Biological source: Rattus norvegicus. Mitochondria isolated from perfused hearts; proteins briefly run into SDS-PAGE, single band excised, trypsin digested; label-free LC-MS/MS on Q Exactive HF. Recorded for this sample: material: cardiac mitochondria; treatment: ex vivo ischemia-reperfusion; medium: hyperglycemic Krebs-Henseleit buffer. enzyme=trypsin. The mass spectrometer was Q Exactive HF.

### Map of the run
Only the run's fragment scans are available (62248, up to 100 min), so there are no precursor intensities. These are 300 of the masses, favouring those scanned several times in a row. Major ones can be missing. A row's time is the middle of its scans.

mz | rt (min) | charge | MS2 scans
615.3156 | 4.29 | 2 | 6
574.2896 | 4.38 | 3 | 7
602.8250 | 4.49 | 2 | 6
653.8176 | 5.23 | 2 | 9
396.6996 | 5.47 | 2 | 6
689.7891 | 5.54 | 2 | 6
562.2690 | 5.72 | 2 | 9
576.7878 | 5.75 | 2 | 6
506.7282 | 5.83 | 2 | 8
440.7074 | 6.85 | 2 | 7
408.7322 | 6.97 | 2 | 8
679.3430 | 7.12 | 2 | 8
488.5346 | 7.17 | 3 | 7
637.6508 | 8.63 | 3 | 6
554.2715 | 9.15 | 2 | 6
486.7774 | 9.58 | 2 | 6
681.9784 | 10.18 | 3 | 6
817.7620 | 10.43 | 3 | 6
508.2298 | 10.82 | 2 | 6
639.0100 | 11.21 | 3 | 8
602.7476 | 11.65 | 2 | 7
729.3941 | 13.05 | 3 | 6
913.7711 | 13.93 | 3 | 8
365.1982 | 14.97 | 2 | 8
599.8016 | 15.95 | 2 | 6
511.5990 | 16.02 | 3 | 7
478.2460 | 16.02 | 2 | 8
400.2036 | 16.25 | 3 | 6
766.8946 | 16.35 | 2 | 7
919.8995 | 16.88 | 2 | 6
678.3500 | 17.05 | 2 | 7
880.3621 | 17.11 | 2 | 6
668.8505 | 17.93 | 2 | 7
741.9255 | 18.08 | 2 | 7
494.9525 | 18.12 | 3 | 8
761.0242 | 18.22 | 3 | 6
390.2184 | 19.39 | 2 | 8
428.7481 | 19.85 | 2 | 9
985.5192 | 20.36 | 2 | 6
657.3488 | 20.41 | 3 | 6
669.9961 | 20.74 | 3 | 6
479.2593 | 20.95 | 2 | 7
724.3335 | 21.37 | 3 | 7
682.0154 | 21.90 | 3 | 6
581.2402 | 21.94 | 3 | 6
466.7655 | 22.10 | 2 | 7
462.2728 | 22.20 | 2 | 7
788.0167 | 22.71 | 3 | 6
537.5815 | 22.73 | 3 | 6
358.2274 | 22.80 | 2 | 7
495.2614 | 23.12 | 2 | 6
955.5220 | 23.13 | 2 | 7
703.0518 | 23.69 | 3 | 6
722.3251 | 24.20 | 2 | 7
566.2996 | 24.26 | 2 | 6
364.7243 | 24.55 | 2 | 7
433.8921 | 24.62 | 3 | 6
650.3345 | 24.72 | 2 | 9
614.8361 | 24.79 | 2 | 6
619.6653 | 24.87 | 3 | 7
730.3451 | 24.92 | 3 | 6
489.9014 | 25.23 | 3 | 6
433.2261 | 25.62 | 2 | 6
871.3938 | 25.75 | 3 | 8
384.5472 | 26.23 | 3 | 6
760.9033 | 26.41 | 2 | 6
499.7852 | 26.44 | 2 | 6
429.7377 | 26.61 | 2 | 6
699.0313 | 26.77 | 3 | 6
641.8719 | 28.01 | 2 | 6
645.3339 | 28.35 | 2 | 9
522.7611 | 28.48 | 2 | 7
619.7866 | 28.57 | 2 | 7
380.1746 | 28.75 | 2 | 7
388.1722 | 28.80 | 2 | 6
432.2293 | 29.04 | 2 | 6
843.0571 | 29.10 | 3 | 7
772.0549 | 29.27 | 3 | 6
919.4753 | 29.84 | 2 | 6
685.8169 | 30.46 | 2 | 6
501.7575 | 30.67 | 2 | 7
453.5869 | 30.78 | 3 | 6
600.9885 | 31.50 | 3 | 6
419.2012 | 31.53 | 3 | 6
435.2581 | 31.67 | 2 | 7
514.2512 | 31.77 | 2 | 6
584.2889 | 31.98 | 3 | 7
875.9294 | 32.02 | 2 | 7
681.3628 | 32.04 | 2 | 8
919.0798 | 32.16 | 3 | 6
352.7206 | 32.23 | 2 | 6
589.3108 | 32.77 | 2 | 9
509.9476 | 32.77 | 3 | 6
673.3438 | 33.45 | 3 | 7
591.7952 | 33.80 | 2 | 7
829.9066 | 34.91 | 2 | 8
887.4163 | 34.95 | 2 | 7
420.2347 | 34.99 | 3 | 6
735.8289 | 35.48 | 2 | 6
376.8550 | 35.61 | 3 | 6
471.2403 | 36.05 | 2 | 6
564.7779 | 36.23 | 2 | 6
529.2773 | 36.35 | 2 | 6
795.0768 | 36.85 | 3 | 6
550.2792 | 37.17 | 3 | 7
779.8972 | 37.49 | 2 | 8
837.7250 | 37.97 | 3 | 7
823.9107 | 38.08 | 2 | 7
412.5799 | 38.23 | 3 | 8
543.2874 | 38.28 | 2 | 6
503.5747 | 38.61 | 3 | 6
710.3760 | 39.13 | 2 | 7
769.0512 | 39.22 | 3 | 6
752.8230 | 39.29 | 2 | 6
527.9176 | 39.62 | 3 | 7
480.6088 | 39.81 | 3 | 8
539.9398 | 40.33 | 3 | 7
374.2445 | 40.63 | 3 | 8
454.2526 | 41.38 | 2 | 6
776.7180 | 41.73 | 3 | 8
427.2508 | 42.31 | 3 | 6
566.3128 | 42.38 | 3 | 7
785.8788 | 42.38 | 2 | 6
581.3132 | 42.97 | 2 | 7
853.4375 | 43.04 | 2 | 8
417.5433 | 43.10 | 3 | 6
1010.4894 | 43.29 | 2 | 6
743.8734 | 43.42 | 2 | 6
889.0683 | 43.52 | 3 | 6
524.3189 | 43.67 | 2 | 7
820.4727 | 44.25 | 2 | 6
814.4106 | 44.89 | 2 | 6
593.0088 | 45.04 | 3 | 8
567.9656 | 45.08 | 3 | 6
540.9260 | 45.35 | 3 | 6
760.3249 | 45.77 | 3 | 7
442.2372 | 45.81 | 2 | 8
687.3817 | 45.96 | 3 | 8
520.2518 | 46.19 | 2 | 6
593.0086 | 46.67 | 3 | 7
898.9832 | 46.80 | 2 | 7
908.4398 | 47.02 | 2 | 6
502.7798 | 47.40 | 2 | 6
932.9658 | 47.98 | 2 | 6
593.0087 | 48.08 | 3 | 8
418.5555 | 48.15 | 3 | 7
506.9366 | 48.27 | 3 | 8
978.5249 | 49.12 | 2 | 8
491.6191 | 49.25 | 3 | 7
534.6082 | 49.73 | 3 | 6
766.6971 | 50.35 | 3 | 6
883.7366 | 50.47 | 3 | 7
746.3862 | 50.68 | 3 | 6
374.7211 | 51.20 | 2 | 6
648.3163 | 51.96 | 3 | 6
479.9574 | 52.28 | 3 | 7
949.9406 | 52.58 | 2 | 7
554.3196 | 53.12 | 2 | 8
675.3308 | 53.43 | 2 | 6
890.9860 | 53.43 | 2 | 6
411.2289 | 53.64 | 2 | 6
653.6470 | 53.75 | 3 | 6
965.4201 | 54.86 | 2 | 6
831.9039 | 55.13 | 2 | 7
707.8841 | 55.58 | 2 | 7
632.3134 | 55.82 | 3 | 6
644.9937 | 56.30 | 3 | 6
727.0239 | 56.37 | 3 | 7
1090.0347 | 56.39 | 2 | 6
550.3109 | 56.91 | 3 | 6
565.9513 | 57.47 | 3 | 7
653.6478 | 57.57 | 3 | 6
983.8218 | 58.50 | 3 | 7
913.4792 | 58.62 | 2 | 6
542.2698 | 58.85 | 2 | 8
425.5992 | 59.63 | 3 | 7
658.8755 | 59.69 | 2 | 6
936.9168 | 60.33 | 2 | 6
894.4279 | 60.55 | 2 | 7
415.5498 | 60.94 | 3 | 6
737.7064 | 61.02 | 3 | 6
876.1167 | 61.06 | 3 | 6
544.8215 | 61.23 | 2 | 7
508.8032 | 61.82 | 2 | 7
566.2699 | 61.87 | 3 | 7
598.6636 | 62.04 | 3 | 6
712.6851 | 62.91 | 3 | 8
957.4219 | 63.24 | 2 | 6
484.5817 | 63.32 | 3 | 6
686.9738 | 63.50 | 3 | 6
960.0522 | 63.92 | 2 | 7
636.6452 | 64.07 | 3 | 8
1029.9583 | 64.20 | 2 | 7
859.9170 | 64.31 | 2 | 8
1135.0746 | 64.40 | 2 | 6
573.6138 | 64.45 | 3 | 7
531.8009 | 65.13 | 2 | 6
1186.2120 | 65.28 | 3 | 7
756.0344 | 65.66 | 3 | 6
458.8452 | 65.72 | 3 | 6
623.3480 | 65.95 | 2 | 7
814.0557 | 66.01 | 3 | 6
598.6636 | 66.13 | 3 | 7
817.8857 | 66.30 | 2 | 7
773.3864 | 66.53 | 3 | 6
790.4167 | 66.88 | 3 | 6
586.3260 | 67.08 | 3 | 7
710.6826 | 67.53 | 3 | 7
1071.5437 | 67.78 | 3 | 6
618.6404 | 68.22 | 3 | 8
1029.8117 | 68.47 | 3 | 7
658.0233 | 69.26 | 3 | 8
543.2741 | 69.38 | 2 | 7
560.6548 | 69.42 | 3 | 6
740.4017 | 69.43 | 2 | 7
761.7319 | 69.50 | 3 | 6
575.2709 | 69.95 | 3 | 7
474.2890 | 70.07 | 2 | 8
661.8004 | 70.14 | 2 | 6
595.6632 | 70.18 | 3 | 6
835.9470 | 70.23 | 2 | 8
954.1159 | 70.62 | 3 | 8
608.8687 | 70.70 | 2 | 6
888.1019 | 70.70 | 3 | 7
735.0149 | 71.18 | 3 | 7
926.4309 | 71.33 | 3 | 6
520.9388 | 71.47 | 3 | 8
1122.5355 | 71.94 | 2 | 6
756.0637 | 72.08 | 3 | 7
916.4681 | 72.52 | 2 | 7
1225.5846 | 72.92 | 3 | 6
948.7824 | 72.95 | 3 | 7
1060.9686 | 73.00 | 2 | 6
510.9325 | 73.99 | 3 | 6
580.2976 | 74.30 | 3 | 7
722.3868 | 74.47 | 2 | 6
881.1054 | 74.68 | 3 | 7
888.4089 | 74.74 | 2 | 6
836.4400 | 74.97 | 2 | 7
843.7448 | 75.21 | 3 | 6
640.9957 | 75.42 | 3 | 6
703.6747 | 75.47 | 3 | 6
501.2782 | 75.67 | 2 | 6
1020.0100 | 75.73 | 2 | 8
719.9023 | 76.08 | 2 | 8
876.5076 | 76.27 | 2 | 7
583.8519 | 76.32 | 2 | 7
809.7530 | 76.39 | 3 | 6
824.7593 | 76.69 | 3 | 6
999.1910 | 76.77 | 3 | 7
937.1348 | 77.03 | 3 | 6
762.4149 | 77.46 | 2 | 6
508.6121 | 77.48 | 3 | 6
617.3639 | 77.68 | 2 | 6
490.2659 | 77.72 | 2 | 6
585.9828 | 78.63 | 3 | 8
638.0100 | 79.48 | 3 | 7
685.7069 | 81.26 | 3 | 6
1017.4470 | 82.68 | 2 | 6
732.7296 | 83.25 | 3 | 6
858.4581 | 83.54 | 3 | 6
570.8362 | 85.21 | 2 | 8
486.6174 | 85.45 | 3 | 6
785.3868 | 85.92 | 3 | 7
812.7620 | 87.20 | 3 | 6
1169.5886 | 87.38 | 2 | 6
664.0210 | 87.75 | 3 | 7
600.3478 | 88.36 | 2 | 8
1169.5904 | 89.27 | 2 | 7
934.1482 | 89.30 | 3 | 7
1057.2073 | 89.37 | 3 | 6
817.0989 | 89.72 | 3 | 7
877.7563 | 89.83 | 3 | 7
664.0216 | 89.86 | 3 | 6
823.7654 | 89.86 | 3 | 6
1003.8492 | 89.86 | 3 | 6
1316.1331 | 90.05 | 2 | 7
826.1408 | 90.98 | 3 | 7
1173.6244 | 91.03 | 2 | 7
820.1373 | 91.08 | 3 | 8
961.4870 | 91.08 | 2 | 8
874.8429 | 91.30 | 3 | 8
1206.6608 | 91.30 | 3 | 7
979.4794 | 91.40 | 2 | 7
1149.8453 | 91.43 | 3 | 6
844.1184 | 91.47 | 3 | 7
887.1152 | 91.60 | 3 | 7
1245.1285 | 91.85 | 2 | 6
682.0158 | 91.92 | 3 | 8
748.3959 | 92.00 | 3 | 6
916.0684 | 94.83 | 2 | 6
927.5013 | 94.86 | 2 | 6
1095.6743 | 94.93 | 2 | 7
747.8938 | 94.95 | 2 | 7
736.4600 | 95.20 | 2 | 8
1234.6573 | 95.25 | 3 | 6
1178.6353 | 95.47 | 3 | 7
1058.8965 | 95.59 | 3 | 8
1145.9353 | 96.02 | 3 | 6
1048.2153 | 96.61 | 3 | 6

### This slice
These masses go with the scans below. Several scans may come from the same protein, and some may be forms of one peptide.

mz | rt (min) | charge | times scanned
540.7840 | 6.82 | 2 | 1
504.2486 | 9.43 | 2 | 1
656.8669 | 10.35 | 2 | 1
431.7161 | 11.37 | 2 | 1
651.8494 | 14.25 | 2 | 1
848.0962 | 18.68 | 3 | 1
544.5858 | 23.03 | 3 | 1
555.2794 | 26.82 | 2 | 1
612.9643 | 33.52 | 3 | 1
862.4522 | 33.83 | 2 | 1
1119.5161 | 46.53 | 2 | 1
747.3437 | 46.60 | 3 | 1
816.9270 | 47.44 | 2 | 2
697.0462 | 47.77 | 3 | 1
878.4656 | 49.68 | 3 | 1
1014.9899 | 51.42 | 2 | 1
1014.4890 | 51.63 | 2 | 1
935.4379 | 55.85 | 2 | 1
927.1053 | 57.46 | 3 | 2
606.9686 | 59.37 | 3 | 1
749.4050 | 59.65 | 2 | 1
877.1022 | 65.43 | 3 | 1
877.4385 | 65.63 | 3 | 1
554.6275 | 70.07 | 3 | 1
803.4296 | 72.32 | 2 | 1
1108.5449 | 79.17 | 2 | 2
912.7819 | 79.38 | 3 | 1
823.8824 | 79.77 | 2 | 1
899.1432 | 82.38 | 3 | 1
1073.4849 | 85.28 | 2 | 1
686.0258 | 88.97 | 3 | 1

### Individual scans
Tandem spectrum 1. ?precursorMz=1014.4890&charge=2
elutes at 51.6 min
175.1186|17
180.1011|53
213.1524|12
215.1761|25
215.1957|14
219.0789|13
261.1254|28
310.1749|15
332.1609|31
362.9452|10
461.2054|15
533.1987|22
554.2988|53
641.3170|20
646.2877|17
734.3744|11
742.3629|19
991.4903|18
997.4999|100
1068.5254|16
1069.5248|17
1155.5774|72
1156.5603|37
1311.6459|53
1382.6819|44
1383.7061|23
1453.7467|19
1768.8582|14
Explained peaks: {"310.1749": "y2 +YK", "554.2988": "y4 +PF", "641.3170": "y5 +S", "742.3629": "y6 +T", "997.4999": "y9 +PSA", "1068.5254": "y10 +A", "1155.5774": "y11 +S", "1311.6459": "y13 +GV", "1382.6819": "y14 +A", "1453.7467": "y15 +A", "261.1254": "b2 +IM(ox)", "332.1609": "b3 +A", "461.2054": "b4 +E", "646.2877": "b6 +NA", "219.0789": "M(ox)A internal", "1069.5248": "y10 M+1"}
Ranked matches: {"IM(ox)AENAAGVSAPSATSPFYK": 0.99}

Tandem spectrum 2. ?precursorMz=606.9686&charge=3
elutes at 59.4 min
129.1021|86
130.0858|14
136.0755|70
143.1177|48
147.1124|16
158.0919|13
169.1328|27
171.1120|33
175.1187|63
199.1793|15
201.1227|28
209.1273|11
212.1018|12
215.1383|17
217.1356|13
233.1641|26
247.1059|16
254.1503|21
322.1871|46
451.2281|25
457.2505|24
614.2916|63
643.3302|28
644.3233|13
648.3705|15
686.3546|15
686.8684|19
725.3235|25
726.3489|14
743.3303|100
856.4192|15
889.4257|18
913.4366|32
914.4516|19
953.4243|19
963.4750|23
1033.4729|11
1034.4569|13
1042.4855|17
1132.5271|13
Explained peaks: {"175.1187": "y1 +R", "322.1871": "y2 +F", "451.2281": "y3 +E", "614.2916": "y4 +Y", "743.3303": "y5 +E", "856.4192": "y6 +I", "913.4366": "y7 +G", "1042.4855": "y8 +E", "648.3705": "b6", "963.4750": "b9 +EEG", "158.0919": "y1-NH3", "725.3235": "y5-H2O", "889.4257": "b8-NH3", "143.1177": "GL-CO internal", "171.1120": "GL internal", "136.0755": "immonium Y"}
Ranked matches: {"FKTTGLEEGIEYEFR": 0.98}

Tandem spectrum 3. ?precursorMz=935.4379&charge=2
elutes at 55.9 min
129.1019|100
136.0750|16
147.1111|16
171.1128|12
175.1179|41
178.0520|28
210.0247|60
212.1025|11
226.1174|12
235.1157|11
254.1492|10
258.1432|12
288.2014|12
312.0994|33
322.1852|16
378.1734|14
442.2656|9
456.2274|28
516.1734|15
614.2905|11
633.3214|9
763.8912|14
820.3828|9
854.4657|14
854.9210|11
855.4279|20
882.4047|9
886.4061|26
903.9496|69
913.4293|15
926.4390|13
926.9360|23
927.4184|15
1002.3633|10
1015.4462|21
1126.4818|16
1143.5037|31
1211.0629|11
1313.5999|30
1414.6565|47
Explained peaks: {"175.1179": "y1 +R", "322.1852": "y2 +F", "886.4061": "y7", "1015.4462": "y8 +E", "1143.5037": "y9 +Q", "1313.5999": "y11 +GL", "1414.6565": "y12 +T", "456.2274": "b3 +C(nem)KV", "614.2905": "b5 +TG", "855.4279": "b7 +LQ", "1126.4818": "y9-NH3", "926.4390": "prec-H2O²⁺", "926.9360": "prec-NH3²⁺", "258.1432": "VTG internal", "136.0750": "immonium Y"}
Ranked matches: {"C(nem)KVTGLQEGNTYEFR": 0.85}

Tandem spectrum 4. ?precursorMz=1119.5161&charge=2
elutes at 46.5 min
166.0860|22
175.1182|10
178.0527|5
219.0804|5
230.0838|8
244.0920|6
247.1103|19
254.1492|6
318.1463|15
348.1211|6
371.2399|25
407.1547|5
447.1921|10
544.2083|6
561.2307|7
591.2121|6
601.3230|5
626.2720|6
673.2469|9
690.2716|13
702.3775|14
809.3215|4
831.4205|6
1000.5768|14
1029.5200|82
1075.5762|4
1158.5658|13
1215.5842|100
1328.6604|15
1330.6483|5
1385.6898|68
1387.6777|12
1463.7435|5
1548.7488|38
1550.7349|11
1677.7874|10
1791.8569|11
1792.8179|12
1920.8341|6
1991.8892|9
Explained peaks: {"175.1182": "y1 +R", "371.2399": "y3 +PV", "601.3230": "y5 +TE", "702.3775": "y6 +T", "831.4205": "y7 +E", "1029.5200": "y9 +PT", "1158.5658": "y10 +E", "1215.5842": "y11 +G", "1328.6604": "y12 +I", "1385.6898": "y13 +G", "1548.7488": "y14 +Y", "1677.7874": "y15 +E", "1791.8569": "y16 +N", "1991.8892": "y18 +AE", "247.1103": "b2 +VM(ox)", "318.1463": "b3 +A", "447.1921": "b4 +E", "561.2307": "b5 +N", "690.2716": "b6 +E", "254.1492": "b3-CH4SO", "544.2083": "b5-NH3", "626.2720": "b6-CH4SO", "673.2469": "b6-NH3", "219.0804": "M(ox)A internal", "244.0920": "EN internal", "348.1211": "M(ox)AE internal", "407.1547": "NEY internal"}
Ranked matches: {"VM(ox)AENEYGIGEPTETTEPVR": 0.99}

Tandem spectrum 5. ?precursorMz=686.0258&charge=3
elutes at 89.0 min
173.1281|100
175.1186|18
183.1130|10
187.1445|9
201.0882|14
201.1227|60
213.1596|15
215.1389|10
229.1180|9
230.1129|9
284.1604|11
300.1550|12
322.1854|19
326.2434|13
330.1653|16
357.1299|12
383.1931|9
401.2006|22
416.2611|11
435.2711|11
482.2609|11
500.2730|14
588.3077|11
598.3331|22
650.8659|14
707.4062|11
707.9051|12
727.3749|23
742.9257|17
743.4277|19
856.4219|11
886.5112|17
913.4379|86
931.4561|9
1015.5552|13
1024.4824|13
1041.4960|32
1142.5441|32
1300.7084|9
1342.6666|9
Explained peaks: {"175.1186": "y1 +R", "322.1854": "y2 +F", "435.2711": "y3 +L", "598.3331": "y4 +Y", "727.3749": "y5 +E", "856.4219": "y6 +E", "913.4379": "y7 +G", "1041.4960": "y8 +Q", "1142.5441": "y9 +T", "1342.6666": "y11 +SL", "201.1227": "b2 +SL", "330.1653": "b3 +E", "401.2006": "b4 +A", "500.2730": "b5 +V", "1015.5552": "b10", "183.1130": "b2-H2O", "383.1931": "b4-H2O", "482.2609": "b5-H2O", "173.1281": "a2", "187.1445": "IT-CO internal", "201.0882": "EA internal", "213.1596": "VI internal", "215.1389": "IT internal", "230.1129": "TQ internal", "300.1550": "EAV internal"}
Ranked matches: {"SLEAVITSLTQGEEYLFR": 0.99}

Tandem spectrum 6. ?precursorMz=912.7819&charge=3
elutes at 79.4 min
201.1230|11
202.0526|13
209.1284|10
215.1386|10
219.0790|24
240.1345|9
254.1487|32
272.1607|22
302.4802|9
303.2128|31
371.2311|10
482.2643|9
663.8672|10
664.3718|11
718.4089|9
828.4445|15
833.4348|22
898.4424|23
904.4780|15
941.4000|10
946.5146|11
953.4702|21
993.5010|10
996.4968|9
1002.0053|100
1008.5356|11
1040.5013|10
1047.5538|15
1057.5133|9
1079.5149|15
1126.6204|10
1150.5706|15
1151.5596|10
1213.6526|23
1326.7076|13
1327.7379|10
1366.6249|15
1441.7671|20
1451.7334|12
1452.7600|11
Explained peaks: {"303.2128": "y2 +KR", "1008.5356": "y8", "1451.7334": "y13", "953.4702": "y17²⁺", "1002.0053": "y18²⁺ +P", "219.0790": "b2 +AM(ox)", "993.5010": "y18-NH3²⁺", "1057.5133": "y19-H2O²⁺", "1150.5706": "y20-H2O²⁺"}
Ranked matches: {"AM(ox)LSWEPPLEDGGSEITNYIVDKR": 0.90}

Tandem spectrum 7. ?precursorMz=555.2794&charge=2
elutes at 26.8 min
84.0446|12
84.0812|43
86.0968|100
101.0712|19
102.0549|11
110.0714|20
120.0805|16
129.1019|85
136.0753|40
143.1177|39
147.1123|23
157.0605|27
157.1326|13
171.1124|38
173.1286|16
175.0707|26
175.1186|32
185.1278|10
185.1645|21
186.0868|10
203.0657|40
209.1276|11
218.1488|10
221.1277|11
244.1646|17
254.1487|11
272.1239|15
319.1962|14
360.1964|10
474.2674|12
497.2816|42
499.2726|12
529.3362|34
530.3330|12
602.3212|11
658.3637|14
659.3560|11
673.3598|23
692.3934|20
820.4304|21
Explained peaks: {"147.1123": "y1 +K", "218.1488": "y2 +A", "319.1962": "y3 +T", "529.3362": "y5 +PL", "692.3934": "y6 +Y", "203.0657": "b2 +SD", "129.1019": "y1-H2O", "175.0707": "a2", "84.0812": "immonium K-NH3", "86.0968": "immonium L/I", "136.0753": "immonium Y"}
Ranked matches: {"SDSGAYPLTAK": 0.99}

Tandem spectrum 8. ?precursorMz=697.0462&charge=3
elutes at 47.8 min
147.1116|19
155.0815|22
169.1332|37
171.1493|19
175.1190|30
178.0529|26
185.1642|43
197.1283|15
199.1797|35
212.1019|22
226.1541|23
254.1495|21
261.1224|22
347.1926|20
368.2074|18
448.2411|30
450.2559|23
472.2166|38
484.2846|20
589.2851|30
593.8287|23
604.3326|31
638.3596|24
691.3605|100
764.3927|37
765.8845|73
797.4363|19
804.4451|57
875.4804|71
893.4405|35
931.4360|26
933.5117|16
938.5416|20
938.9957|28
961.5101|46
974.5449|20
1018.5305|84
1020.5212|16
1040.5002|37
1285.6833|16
Explained peaks: {"147.1116": "y1 +K", "347.1926": "y3 +AE", "448.2411": "y4 +T", "604.3326": "y6 +GV", "691.3605": "y7 +S", "804.4451": "y8 +I", "875.4804": "y9 +A", "974.5449": "y10 +V", "938.9957": "y19²⁺", "484.2846": "b4", "638.3596": "b6 +PG", "368.2074": "b7²⁺ +P", "961.5101": "b9 +PE", "1018.5305": "b10 +G", "1285.6833": "b13 +PVA", "185.1642": "a2", "933.5117": "a9", "155.0815": "PG internal", "169.1332": "PV-CO internal", "197.1283": "PV internal", "254.1495": "GPV internal"}
Ranked matches: {"VLDRPGPPEGPVAISGVTAEK": 0.99}

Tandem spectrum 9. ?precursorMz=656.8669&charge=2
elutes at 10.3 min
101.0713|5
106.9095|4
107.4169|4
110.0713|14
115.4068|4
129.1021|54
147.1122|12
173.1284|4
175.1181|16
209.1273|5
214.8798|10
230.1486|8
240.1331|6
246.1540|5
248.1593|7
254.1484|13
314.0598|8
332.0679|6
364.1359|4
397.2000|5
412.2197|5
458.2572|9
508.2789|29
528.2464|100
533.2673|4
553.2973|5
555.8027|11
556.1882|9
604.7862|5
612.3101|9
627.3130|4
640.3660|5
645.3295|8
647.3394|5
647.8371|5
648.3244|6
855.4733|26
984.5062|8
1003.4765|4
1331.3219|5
Explained peaks: {"147.1122": "y1 +K", "248.1593": "y2 +T", "508.2789": "y4 +PY", "645.3295": "y5 +H", "855.4733": "y7 +PI", "984.5062": "y8 +E", "458.2572": "b4", "129.1021": "y1-H2O", "230.1486": "y2-H2O", "627.3130": "y5-H2O", "173.1284": "a2", "110.0713": "immonium H"}
Ranked matches: {"VTKEPIHPYTK": 0.99}

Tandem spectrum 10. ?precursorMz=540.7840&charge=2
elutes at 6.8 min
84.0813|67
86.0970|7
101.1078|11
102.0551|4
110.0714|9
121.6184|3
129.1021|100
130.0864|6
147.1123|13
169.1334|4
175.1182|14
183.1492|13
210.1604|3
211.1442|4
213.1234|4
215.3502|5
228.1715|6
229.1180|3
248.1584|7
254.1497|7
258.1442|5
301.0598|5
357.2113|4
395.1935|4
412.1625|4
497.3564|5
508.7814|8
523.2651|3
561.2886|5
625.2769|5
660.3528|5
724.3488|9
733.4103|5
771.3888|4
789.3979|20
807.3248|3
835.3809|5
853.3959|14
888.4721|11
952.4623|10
Explained peaks: {"147.1123": "y1 +K", "248.1584": "y2 +T", "395.1935": "y3 +M(ox)", "625.2769": "y5 +TE", "724.3488": "y6 +V", "853.3959": "y7 +E", "952.4623": "y8 +V", "228.1715": "b2 +KV", "357.2113": "b3 +E", "129.1021": "y1-H2O", "130.0864": "y1-NH3", "561.2886": "y5-CH4SO", "660.3528": "y6-CH4SO", "789.3979": "y7-CH4SO", "835.3809": "y7-H2O", "210.1604": "b2-H2O", "211.1442": "b2-NH3", "101.1078": "a1", "508.7814": "prec-CH4SO²⁺", "84.0813": "immonium K-NH3", "102.0551": "immonium E"}
Ranked matches: {"KVEVTEM(ox)TK": 0.99}

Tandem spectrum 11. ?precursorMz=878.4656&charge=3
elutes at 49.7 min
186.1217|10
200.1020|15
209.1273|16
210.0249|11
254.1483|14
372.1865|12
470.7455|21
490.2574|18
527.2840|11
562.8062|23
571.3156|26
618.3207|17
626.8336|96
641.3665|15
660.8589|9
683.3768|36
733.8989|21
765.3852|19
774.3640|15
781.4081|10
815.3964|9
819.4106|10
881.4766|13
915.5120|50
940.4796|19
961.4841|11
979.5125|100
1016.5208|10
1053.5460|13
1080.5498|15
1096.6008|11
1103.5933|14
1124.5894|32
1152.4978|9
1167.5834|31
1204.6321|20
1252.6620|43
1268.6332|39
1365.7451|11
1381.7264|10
Explained peaks: {"781.4081": "y7", "979.5125": "y9 +PT", "490.2574": "y9²⁺", "1080.5498": "y10 +T", "1167.5834": "y11 +S", "1268.6332": "y12 +T", "1381.7264": "y13 +I", "372.1865": "b4", "641.3665": "b6 +IR", "940.4796": "b9 +PSD", "470.7455": "b9²⁺", "527.2840": "b10²⁺ +I", "1124.5894": "b11 +A", "562.8062": "b11²⁺", "1252.6620": "b12 +Q", "626.8336": "b12²⁺", "1365.7451": "b13 +I", "683.3768": "b13²⁺", "733.8989": "b14²⁺ +T", "915.5120": "y9-CH4SO", "1103.5933": "y11-CH4SO", "1204.6321": "y12-CH4SO", "618.3207": "b12-NH3²⁺", "1096.6008": "a11", "186.1217": "GK internal", "200.1020": "AQ internal"}
Ranked matches: {"AGKDIRPSDIAQITSTPTSSM(ox)LTVK": 0.90}

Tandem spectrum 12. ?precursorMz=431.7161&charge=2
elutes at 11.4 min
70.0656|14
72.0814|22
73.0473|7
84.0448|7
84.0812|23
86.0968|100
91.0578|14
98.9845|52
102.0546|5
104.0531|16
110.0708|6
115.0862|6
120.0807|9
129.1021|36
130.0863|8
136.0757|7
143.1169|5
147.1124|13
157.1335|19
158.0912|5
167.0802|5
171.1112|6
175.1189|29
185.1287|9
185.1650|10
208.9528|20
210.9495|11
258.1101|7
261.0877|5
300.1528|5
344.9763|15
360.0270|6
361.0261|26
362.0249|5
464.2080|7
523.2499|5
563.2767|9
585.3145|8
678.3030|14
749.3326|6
Explained peaks: {"175.1189": "y1 +R", "464.2080": "y4 +SSD", "563.2767": "y5 +V", "678.3030": "y6 +D", "749.3326": "y7 +A", "185.1287": "b2 +IA", "300.1528": "b3 +D", "158.0912": "y1-NH3", "157.1335": "a2", "72.0814": "immonium V", "86.0968": "immonium L/I"}
Ranked matches: {"IADVSSDR": 0.99}

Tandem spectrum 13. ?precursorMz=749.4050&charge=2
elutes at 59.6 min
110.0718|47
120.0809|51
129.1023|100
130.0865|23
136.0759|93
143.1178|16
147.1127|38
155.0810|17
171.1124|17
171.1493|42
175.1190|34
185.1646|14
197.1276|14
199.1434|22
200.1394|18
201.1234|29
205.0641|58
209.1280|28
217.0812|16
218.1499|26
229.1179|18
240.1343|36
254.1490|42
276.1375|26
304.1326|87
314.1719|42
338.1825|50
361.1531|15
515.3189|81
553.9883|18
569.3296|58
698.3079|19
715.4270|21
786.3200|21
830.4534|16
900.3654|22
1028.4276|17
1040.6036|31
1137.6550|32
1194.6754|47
Explained peaks: {"147.1127": "y1 +K", "218.1499": "y2 +A", "515.3189": "y5 +PTV", "1040.6036": "y10", "1137.6550": "y11 +P", "569.3296": "y11²⁺", "1194.6754": "y12 +G", "205.0641": "b2 +M(ox)G", "304.1326": "b3 +V", "361.1531": "b4 +G", "129.1023": "y1-H2O", "130.0865": "y1-NH3", "200.1394": "y2-H2O", "201.1234": "y2-NH3", "240.1343": "b3-CH4SO", "276.1375": "a3", "143.1178": "VA-CO internal", "155.0810": "GP internal", "171.1124": "VA internal", "229.1179": "LD internal", "254.1490": "VGP internal"}
Ranked matches: {"M(ox)GVGPPLDSIPTVAK": 0.99}

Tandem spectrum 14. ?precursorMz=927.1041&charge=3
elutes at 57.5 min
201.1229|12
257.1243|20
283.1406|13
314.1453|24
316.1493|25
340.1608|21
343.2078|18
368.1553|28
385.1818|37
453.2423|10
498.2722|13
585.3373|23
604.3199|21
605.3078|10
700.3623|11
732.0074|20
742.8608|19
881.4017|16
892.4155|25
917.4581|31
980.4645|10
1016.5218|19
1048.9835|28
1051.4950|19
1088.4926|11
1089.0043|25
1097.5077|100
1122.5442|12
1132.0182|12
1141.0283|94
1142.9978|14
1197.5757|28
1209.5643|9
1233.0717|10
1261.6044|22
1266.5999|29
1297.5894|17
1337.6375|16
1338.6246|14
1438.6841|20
Explained peaks: {"343.2078": "y3 +APR", "585.3373": "y5 +LE", "700.3623": "y6 +D", "742.8608": "y12²⁺", "892.4155": "y15²⁺ +PSD", "1048.9835": "y18²⁺ +PSE", "1141.0283": "y20²⁺ +SP", "1197.5757": "y21²⁺ +I", "1233.0717": "y22²⁺ +A", "1261.6044": "y23²⁺ +G", "257.1243": "b3 +NAA", "314.1453": "b4 +G", "385.1818": "b5 +A", "498.2722": "b6 +I", "1097.5077": "b21²⁺", "1089.0043": "y19-NH3²⁺", "1132.0182": "y20-H2O²⁺", "368.1553": "b5-NH3", "1088.4926": "b21-H2O²⁺", "1209.5643": "b23-H2O²⁺", "201.1229": "IS internal"}
Ranked matches: {"NAAGAISPPSEPSDAITC(nem)RDDLEAPR via the M+1 peak": 0.90}

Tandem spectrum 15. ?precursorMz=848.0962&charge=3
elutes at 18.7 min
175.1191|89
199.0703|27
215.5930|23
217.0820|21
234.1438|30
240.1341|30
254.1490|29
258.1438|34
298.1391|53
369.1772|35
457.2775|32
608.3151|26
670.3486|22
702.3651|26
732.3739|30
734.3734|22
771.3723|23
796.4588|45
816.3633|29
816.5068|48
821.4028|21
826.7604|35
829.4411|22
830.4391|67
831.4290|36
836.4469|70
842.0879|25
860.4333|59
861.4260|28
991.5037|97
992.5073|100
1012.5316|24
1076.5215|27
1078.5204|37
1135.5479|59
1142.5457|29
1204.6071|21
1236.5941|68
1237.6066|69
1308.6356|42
Explained peaks: {"175.1191": "y1 +R", "1076.5215": "y9", "1204.6071": "y10 +Q", "258.1438": "b3 +VSA", "608.3151": "b6 +VNH", "771.3723": "b7 +Y", "1142.5457": "b11", "796.4588": "y7-CH4SO", "1012.5316": "y9-CH4SO", "240.1341": "b3-H2O", "826.7604": "prec-CH4SO³⁺", "842.0879": "prec-H2O³⁺"}
Ranked matches: {"VSAVNHYGKGEPVQSEPVKM(ox)VDR": 0.90}

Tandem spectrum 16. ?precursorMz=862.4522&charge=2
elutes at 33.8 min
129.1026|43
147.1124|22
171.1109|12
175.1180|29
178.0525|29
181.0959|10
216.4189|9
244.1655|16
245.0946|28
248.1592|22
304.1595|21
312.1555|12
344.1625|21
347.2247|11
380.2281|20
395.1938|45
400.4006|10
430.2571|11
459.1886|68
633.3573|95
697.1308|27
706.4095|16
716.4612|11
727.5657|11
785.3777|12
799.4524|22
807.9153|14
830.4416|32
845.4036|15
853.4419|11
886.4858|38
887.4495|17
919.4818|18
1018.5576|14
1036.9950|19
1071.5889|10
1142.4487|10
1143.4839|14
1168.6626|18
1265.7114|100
Explained peaks: {"147.1124": "y1 +K", "248.1592": "y2 +T", "347.2247": "y3 +V", "886.4858": "y8", "1168.6626": "y11 +PGK", "1265.7114": "y12 +P", "633.3573": "y12²⁺", "245.0946": "b2 +M(ox)P", "344.1625": "b3 +V", "459.1886": "b4 +D", "129.1026": "y1-H2O", "181.0959": "b2-CH4SO", "395.1938": "b4-CH4SO", "853.4419": "prec-H2O²⁺", "312.1555": "PVD internal", "380.2281": "PPGK internal"}
Ranked matches: {"M(ox)PVDPPGKPEVVDVTK": 0.99}

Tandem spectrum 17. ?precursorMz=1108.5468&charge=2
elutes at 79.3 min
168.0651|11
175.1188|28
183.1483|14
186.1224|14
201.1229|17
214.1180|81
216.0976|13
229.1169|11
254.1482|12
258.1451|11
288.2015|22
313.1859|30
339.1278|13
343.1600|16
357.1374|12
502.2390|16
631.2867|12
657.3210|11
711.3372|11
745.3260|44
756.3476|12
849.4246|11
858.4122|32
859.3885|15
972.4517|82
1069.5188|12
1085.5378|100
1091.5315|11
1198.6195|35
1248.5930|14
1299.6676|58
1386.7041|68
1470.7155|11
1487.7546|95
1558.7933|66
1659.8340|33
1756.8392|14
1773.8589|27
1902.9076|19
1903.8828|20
Explained peaks: {"175.1188": "y1 +R", "502.2390": "y3 +C(nem)V", "631.2867": "y4 +E", "745.3260": "y5 +N", "858.4122": "y6 +I", "972.4517": "y7 +N", "1085.5378": "y8 +L", "1198.6195": "y9 +I", "1299.6676": "y10 +T", "1386.7041": "y11 +S", "1487.7546": "y12 +T", "1558.7933": "y13 +A", "1659.8340": "y14 +T", "1773.8589": "y15 +N", "1902.9076": "y16 +E", "214.1180": "b2 +VN", "313.1859": "b3 +V", "657.3210": "b6 +ENT", "1470.7155": "y12-NH3", "1756.8392": "y15-NH3", "711.3372": "b7-NH3", "186.1224": "a2", "201.1229": "VE-CO internal", "216.0976": "NT internal", "229.1169": "VE internal", "343.1600": "NVE internal"}
Ranked matches: {"VNVENTATSTILNINEC(nem)VR via the M+1 peak": 0.80, "VNVEN(deam)TATSTILNINEC(nem)VR": 0.10}

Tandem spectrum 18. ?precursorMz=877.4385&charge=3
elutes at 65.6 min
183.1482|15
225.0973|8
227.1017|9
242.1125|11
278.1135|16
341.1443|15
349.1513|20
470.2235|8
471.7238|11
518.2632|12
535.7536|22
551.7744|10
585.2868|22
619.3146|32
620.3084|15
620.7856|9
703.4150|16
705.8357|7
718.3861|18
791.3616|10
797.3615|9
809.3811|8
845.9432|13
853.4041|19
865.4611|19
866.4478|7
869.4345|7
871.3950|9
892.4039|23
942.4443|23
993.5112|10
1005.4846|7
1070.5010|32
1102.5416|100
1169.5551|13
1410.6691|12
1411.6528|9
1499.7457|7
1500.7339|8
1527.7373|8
Explained peaks: {"791.3616": "y6", "892.4039": "y7 +T", "1005.4846": "y8 +I", "1102.5416": "y9 +P", "551.7744": "y9²⁺", "871.3950": "b7", "942.4443": "b8 +A", "471.7238": "b8²⁺", "1070.5010": "b9 +Q", "535.7536": "b9²⁺", "1169.5551": "b10 +V", "585.2868": "b10²⁺", "1527.7373": "b14", "869.4345": "b16²⁺ +PI", "853.4041": "b7-H2O", "1410.6691": "b13-H2O", "1411.6528": "b13-NH3", "705.8357": "b13-H2O²⁺", "1499.7457": "a14"}
Ranked matches: {"ETSRPNWAQVSATVPITSC(nem)TVEK via the M+1 peak": 0.90}

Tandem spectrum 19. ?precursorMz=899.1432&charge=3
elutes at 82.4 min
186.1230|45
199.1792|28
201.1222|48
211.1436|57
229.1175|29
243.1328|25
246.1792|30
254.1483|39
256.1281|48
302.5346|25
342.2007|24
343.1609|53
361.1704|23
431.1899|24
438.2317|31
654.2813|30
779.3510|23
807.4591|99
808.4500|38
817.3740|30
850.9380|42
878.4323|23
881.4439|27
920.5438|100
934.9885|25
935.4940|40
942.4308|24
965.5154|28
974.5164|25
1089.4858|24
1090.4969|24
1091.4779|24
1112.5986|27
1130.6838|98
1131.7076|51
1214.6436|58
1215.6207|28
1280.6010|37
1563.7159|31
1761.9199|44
Explained peaks: {"246.1792": "y2 +VK", "807.4591": "y7", "920.5438": "y8 +I", "1130.6838": "y10 +PI", "1761.9199": "y17", "361.1704": "b4", "1563.7159": "b16", "965.5154": "y19-NH3²⁺", "256.1281": "b3-H2O", "343.1609": "b4-H2O", "878.4323": "b18-H2O²⁺", "934.9885": "b19-H2O²⁺", "1215.6207": "b24-H2O²⁺", "186.1230": "GK internal", "201.1222": "SL internal", "211.1436": "PI internal", "229.1175": "VE internal", "342.2007": "LVE internal", "431.1899": "PAFD internal", "935.4940": "b19-H2O²⁺ M+1"}
Ranked matches: {"SSVSLSWGKPAFDGGSPIIGYLVEVK via the M+2 peak": 0.60}

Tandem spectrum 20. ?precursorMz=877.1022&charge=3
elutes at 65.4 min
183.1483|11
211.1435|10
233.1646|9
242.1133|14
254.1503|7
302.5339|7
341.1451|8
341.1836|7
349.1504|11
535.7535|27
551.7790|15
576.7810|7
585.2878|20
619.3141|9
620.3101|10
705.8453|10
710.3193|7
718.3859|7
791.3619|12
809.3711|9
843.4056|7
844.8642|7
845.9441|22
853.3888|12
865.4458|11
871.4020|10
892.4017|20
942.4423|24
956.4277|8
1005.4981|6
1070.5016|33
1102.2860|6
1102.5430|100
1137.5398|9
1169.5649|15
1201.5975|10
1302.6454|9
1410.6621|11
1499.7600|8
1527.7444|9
Explained peaks: {"791.3619": "y6", "892.4017": "y7 +T", "1005.4981": "y8 +I", "1102.5430": "y9 +P", "551.7790": "y9²⁺", "1201.5975": "y10 +V", "1302.6454": "y11 +T", "871.4020": "b7", "942.4423": "b8 +A", "1070.5016": "b9 +Q", "535.7535": "b9²⁺", "1169.5649": "b10 +V", "585.2878": "b10²⁺", "1527.7444": "b14", "853.3888": "b7-H2O", "576.7810": "b10-NH3²⁺", "1410.6621": "b13-H2O", "705.8453": "b13-H2O²⁺", "843.4056": "a7", "1499.7600": "a14", "183.1483": "PI-CO internal", "211.1435": "PI internal"}
Ranked matches: {"ETSRPNWAQVSATVPITSC(nem)TVEK": 0.90}

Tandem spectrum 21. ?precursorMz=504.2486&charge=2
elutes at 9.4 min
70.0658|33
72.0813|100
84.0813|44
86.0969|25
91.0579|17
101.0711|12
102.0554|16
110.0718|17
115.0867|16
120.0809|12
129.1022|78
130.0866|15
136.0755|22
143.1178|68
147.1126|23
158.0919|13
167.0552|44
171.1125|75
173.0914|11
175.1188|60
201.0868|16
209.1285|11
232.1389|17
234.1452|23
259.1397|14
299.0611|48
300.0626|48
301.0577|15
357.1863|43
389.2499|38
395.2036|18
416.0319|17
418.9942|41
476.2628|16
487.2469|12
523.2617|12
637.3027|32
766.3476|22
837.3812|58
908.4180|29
Explained peaks: {"175.1188": "y1 +R", "232.1389": "y2 +G", "395.2036": "y3 +Y", "523.2617": "y4 +Q", "637.3027": "y5 +N", "766.3476": "y6 +E", "837.3812": "y7 +A", "908.4180": "y8 +A", "171.1125": "b2 +VA", "158.0919": "y1-NH3", "143.1178": "a2", "173.0914": "AE-CO internal", "201.0868": "AE internal", "72.0813": "immonium V", "101.0711": "immonium Q", "102.0554": "immonium E", "136.0755": "immonium Y"}
Ranked matches: {"VAAENQYGR": 0.99}

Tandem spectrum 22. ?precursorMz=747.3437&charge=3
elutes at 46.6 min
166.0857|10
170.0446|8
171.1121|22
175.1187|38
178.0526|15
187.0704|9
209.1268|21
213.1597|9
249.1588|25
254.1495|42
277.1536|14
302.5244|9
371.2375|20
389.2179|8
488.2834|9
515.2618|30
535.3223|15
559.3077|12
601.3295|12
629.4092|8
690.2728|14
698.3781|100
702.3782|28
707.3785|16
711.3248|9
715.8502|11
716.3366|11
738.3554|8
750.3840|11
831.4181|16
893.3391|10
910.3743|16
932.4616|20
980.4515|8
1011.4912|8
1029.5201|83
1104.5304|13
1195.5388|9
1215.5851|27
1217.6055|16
Explained peaks: {"175.1187": "y1 +R", "371.2375": "y3 +PV", "601.3295": "y5 +TE", "702.3782": "y6 +T", "831.4181": "y7 +E", "932.4616": "y8 +T", "1029.5201": "y9 +P", "515.2618": "y9²⁺", "1215.5851": "y11 +GE", "690.2728": "b6", "254.1495": "b3-CH4SO", "893.3391": "b8-NH3", "171.1121": "GI internal", "187.0704": "GE internal"}
Ranked matches: {"VM(ox)AENEYGIGEPTETTEPVR via the M+2 peak": 0.90, "VM(ox)AEN(deam)EYGIGEPTETTEPVR via the M+1 peak": 0.10}

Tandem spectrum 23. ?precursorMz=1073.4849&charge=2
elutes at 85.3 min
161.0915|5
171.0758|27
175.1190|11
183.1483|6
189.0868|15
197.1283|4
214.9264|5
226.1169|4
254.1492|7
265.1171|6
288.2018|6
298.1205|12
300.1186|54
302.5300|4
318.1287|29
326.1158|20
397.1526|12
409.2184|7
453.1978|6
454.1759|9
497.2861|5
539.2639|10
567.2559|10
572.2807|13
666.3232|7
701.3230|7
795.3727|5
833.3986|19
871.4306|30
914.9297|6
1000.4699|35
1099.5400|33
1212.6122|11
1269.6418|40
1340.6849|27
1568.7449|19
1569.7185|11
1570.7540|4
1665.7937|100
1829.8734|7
Explained peaks: {"175.1190": "y1 +R", "409.2184": "y3 +SF", "572.2807": "y4 +Y", "701.3230": "y5 +E", "871.4306": "y7 +GL", "1000.4699": "y8 +E", "1099.5400": "y9 +V", "1212.6122": "y10 +L", "1269.6418": "y11 +G", "1340.6849": "y12 +A", "1568.7449": "y13 +C(nem)", "1665.7937": "y14 +P", "833.3986": "y14²⁺", "914.9297": "y15²⁺ +Y", "189.0868": "b2 +ST", "318.1287": "b3 +E", "171.0758": "b2-H2O", "300.1186": "b3-H2O", "161.0915": "a2", "298.1205": "PC(nem)-CO internal", "326.1158": "PC(nem) internal", "397.1526": "PC(nem)A internal", "454.1759": "PC(nem)AG internal", "567.2559": "PC(nem)AGL internal", "666.3232": "PC(nem)AGLV internal"}
Ranked matches: {"STEYPC(nem)AGLVEGLEYSFR": 0.90}

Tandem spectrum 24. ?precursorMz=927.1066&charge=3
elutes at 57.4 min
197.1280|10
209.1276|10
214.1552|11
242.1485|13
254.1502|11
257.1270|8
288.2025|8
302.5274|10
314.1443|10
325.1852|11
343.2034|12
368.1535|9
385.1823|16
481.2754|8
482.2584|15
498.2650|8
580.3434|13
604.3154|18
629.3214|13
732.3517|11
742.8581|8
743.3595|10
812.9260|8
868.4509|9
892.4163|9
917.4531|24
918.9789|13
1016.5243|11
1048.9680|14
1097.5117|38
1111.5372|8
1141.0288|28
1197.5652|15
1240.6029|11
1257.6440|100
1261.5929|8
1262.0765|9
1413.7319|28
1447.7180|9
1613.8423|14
Explained peaks: {"343.2034": "y3 +APR", "742.8581": "y12²⁺", "892.4163": "y15²⁺ +PSD", "1048.9680": "y18²⁺ +PSE", "1097.5117": "y19²⁺ +P", "1141.0288": "y20²⁺ +S", "1197.5652": "y21²⁺ +I", "1261.5929": "y23²⁺ +GA", "257.1270": "b3 +NAA", "314.1443": "b4 +G", "385.1823": "b5 +A", "498.2650": "b6 +I", "368.1535": "b5-NH3", "242.1485": "GAI internal", "743.3595": "y12²⁺ M+1"}
Ranked matches: {"NAAGAISPPSEPSDAITC(nem)RDDLEAPR via the M+1 peak": 0.90}

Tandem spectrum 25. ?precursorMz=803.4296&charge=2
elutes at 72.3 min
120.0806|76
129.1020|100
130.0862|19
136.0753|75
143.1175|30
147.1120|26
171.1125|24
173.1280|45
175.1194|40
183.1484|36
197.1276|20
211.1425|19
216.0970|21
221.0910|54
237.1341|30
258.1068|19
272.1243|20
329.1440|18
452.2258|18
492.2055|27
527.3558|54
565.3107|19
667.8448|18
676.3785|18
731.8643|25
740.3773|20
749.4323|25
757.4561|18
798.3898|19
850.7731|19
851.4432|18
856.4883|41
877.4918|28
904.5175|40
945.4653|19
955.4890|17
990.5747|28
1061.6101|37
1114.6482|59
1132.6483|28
Explained peaks: {"147.1120": "y1 +K", "527.3558": "y5", "757.4561": "y7 +TE", "904.5175": "y8 +F", "1114.6482": "y10 +PI", "221.0910": "b2 +YG", "492.2055": "b5 +VGD", "129.1020": "y1-H2O", "130.0862": "y1-NH3", "272.1243": "VGD internal", "329.1440": "GVGD internal", "120.0806": "immonium F", "136.0753": "immonium Y"}
Ranked matches: {"YGVGDPIFTEPVIAK": 0.90}

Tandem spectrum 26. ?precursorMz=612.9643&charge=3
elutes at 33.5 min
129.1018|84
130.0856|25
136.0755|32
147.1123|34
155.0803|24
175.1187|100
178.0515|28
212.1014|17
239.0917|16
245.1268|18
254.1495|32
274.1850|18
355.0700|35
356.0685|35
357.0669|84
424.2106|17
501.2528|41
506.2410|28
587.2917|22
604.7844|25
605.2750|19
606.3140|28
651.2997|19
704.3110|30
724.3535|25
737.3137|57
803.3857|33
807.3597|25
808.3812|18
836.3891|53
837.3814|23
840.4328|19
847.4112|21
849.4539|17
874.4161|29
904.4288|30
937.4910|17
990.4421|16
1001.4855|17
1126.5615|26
Explained peaks: {"147.1123": "y1 +K", "651.2997": "y5", "847.4112": "y7 +PV", "424.2106": "y7²⁺", "904.4288": "y8 +G", "1001.4855": "y9 +P", "501.2528": "y9²⁺", "737.3137": "b8", "836.3891": "b9 +V", "990.4421": "b11 +PG", "129.1018": "y1-H2O", "130.0856": "y1-NH3", "840.4328": "y8-CH4SO", "937.4910": "y9-CH4SO", "874.4161": "y17-H2O²⁺", "808.3812": "a9", "254.1495": "VPG internal"}
Ranked matches: {"AGVGEHADVPGPVM(ox)VEEK": 0.90}

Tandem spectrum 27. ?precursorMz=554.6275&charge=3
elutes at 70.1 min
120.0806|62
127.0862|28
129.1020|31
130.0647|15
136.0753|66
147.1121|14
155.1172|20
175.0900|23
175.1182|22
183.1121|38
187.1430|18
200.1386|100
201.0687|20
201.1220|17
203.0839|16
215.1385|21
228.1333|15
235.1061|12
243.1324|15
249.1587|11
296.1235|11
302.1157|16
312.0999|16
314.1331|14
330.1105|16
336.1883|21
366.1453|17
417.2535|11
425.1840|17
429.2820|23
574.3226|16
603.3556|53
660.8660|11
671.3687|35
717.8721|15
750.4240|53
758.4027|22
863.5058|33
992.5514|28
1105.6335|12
Explained peaks: {"147.1121": "y1 +K", "417.2535": "y3 +NR", "603.3556": "y5 +SV", "750.4240": "y6 +F", "863.5058": "y7 +L", "992.5514": "y8 +E", "1105.6335": "y9 +L", "717.8721": "y11²⁺ +C(nem)T", "228.1333": "b2 +NL", "129.1020": "y1-H2O", "200.1386": "a2", "120.0806": "immonium F"}
Ranked matches: {"NLC(nem)TLELFSVNRK": 0.99}

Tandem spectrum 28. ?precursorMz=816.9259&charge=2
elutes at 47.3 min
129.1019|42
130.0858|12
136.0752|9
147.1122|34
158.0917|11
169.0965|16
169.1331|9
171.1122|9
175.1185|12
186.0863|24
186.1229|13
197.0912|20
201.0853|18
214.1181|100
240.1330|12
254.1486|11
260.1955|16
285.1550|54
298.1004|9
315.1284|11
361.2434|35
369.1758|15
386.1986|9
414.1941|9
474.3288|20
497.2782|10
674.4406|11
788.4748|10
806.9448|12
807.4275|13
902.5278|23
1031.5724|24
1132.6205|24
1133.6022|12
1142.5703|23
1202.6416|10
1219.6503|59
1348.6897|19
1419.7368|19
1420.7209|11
Explained peaks: {"147.1122": "y1 +K", "260.1955": "y2 +I", "361.2434": "y3 +T", "474.3288": "y4 +L", "674.4406": "y6 +SL", "788.4748": "y7 +N", "902.5278": "y8 +N", "1031.5724": "y9 +E", "1132.6205": "y10 +T", "1219.6503": "y11 +S", "1348.6897": "y12 +E", "1419.7368": "y13 +A", "214.1181": "b2 +VN", "285.1550": "b3 +A", "414.1941": "b4 +E", "129.1019": "y1-H2O", "130.0858": "y1-NH3", "197.0912": "b2-NH3", "186.1229": "a2", "158.0917": "NA-CO internal", "186.0863": "NA internal", "201.0853": "AE internal", "315.1284": "NAE internal"}
Ranked matches: {"VNAESTENNSLLTIK": 0.99}

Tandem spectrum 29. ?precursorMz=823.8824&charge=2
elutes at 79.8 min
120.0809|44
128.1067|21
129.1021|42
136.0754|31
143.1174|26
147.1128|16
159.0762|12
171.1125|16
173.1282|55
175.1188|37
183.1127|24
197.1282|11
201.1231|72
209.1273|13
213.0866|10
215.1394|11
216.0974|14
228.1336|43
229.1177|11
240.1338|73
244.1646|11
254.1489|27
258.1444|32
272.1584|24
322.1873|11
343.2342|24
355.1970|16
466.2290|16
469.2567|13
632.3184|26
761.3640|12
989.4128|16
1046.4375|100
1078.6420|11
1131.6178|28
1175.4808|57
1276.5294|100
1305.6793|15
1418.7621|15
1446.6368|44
Explained peaks: {"175.1188": "y1 +R", "322.1873": "y2 +F", "469.2567": "y3 +F", "632.3184": "y4 +Y", "761.3640": "y5 +E", "989.4128": "y6 +C(nem)", "1046.4375": "y7 +G", "1175.4808": "y8 +E", "1276.5294": "y9 +T", "1446.6368": "y11 +GL", "201.1231": "b2 +VT", "258.1444": "b3 +G", "183.1127": "b2-H2O", "240.1338": "b3-H2O", "173.1282": "a2", "143.1174": "GL-CO internal", "159.0762": "TG internal", "171.1125": "GL internal", "197.1282": "LT-H2O internal", "215.1394": "LT internal", "254.1489": "TGL-H2O internal", "272.1584": "TGL internal", "120.0809": "immonium F", "136.0754": "immonium Y"}
Ranked matches: {"VTGLTEGC(nem)EYFFR": 0.99}

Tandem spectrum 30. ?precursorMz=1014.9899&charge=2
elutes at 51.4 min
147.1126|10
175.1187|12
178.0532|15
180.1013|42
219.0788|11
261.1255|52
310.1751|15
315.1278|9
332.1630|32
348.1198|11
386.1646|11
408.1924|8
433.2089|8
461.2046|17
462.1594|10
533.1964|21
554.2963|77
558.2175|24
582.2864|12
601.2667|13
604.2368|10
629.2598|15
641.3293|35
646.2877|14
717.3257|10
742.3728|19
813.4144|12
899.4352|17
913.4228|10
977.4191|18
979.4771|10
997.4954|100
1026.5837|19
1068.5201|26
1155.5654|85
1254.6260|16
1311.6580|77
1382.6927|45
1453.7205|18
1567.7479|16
Explained peaks: {"147.1126": "y1 +K", "310.1751": "y2 +Y", "554.2963": "y4 +PF", "641.3293": "y5 +S", "742.3728": "y6 +T", "813.4144": "y7 +A", "997.4954": "y9 +PS", "1068.5201": "y10 +A", "1155.5654": "y11 +S", "1254.6260": "y12 +V", "1311.6580": "y13 +G", "1382.6927": "y14 +A", "1453.7205": "y15 +A", "1567.7479": "y16 +N", "261.1255": "b2 +IM(ox)", "332.1630": "b3 +A", "461.2046": "b4 +E", "646.2877": "b6 +NA", "717.3257": "b7 +A", "979.4771": "y9-H2O", "558.2175": "b5-NH3", "582.2864": "b6-CH4SO", "629.2598": "b6-NH3", "433.2089": "a4", "219.0788": "M(ox)A internal", "315.1278": "AEN internal", "348.1198": "M(ox)AE internal", "386.1646": "AENA internal", "408.1924": "PFY internal"}
Ranked matches: {"IM(ox)AENAAGVSAPSATSPFYK via the M+1 peak": 0.99}

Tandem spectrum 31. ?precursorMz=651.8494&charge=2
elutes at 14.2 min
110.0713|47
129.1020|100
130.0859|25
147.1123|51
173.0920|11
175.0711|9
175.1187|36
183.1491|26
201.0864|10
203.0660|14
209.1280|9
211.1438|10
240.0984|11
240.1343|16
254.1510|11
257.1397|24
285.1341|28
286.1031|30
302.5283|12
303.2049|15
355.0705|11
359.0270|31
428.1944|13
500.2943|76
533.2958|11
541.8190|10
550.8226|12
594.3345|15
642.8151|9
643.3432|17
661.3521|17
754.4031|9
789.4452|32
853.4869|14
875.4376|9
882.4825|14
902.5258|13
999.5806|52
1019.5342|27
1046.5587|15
Explained peaks: {"147.1123": "y1 +K", "303.2049": "y3 +GV", "533.2958": "y5 +TE", "661.3521": "y6 +Q", "789.4452": "y7 +K", "902.5258": "y8 +I", "999.5806": "y9 +P", "500.2943": "y9²⁺", "550.8226": "y10²⁺ +T", "594.3345": "y11²⁺ +S", "203.0660": "b2 +DS", "129.1020": "y1-H2O", "130.0859": "y1-NH3", "541.8190": "y10-H2O²⁺", "286.1031": "b3-H2O", "175.0711": "a2", "643.3432": "prec-NH3²⁺", "183.1491": "PI-CO internal", "211.1438": "PI internal"}
Ranked matches: {"DSTPIKQTEGVK": 0.99}

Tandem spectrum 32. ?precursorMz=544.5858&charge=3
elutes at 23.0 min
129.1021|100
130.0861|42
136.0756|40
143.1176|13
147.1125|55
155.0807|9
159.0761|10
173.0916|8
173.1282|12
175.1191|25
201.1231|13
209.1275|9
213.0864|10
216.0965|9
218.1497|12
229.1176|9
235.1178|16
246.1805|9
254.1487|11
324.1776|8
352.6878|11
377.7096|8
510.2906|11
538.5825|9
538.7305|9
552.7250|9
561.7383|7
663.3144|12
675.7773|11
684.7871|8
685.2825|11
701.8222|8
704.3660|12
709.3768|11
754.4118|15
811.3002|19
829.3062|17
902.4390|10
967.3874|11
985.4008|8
Explained peaks: {"147.1125": "y1 +K", "246.1805": "y2 +V", "510.2906": "y4 +YT", "324.1776": "y5²⁺ +H", "704.3660": "y6 +G", "352.6878": "y6²⁺", "829.3062": "b6", "985.4008": "b8 +VG", "561.7383": "b9²⁺ +H", "129.1021": "y1-H2O", "130.0861": "y1-NH3", "811.3002": "b6-H2O", "967.3874": "b8-H2O", "552.7250": "b9-H2O²⁺", "684.7871": "b11-H2O²⁺", "685.2825": "b11-NH3²⁺", "173.0916": "a2", "538.5825": "prec-H2O³⁺", "173.1282": "TV-CO internal", "201.1231": "TV internal", "136.0756": "immonium Y"}
Ranked matches: {"EAC(nem)REDVGHYTVK": 0.99}

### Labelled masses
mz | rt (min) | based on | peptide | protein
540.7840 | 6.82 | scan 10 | KVEVTEM(ox)TK | Ttn
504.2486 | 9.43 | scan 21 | VAAENQYGR | Ttn
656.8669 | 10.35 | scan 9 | VTKEPIHPYTK | Ttn
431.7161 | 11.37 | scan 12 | IADVSSDR | Ttn
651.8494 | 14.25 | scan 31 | DSTPIKQTEGVK | Ttn
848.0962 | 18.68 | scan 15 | VSAVNHYGKGEPVQSEPVKM(ox)VDR | Ttn
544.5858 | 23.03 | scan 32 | EAC(nem)REDVGHYTVK | Ttn
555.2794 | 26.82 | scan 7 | SDSGAYPLTAK | Ttn
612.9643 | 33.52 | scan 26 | AGVGEHADVPGPVM(ox)VEEK | Ttn
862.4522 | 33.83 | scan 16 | M(ox)PVDPPGKPEVVDVTK | Ttn
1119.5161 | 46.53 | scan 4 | VM(ox)AENEYGIGEPTETTEPVR | Ttn
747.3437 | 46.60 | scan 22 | VM(ox)AENEYGIGEPTETTEPVR via the M+2 peak | Ttn
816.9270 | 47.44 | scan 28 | VNAESTENNSLLTIK | Ttn
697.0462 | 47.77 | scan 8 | VLDRPGPPEGPVAISGVTAEK | Ttn
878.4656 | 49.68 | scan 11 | AGKDIRPSDIAQITSTPTSSM(ox)LTVK | Ttn
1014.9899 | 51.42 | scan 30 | IM(ox)AENAAGVSAPSATSPFYK via the M+1 peak | Ttn
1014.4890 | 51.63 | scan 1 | IM(ox)AENAAGVSAPSATSPFYK | Ttn
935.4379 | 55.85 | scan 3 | C(nem)KVTGLQEGNTYEFR | Ttn
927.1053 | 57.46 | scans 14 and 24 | NAAGAISPPSEPSDAITC(nem)RDDLEAPR via the M+1 peak | Ttn
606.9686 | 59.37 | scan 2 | FKTTGLEEGIEYEFR | Ttn
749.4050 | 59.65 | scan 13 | M(ox)GVGPPLDSIPTVAK | Ttn
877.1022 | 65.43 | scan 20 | ETSRPNWAQVSATVPITSC(nem)TVEK | Ttn
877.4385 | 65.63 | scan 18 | ETSRPNWAQVSATVPITSC(nem)TVEK via the M+1 peak | Ttn
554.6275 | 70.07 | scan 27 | NLC(nem)TLELFSVNRK | Ttn
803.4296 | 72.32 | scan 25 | YGVGDPIFTEPVIAK | Ttn
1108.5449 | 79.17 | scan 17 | VNVENTATSTILNINEC(nem)VR via the M+1 peak (uncertain) | Ttn
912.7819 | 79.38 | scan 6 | AM(ox)LSWEPPLEDGGSEITNYIVDKR | Ttn
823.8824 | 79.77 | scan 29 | VTGLTEGC(nem)EYFFR | Ttn
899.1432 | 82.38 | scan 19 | SSVSLSWGKPAFDGGSPIIGYLVEVK via the M+2 peak (uncertain) | Ttn, if the peptide is right
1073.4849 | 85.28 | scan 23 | STEYPC(nem)AGLVEGLEYSFR | Ttn
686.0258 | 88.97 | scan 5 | SLEAVITSLTQGEEYLFR | Ttn

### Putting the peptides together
- Scans 1, 2, 3, 4, 5, 6, 7, 8, 9, 10, 11, 12, 13, 14, 15, 16, 17, 18, 20, 21, 22, 23, 24, 25, 26, 27, 28, 29, 30, 31 and 32: 27 peptides of Titin (Ttn, A0A8I5ZU83). These scans cover residues 10516-10526, 10839-10847, 11140-11154, 11761-11768, 12260-12268, 12604-12621, 12644-12659, 12788-12799, 12805-12817, 12861-12907, 12924-12938, 13872-13896, 14002-14024, 14087-14101, 14384-14416, 14568-14597, 14891-14916, 15185-15204, 15650-15677, 15856-15870, 16089-16109, 16375-16392 and 16641-16658 of its 26931 residues. Scan 19 may belong here too.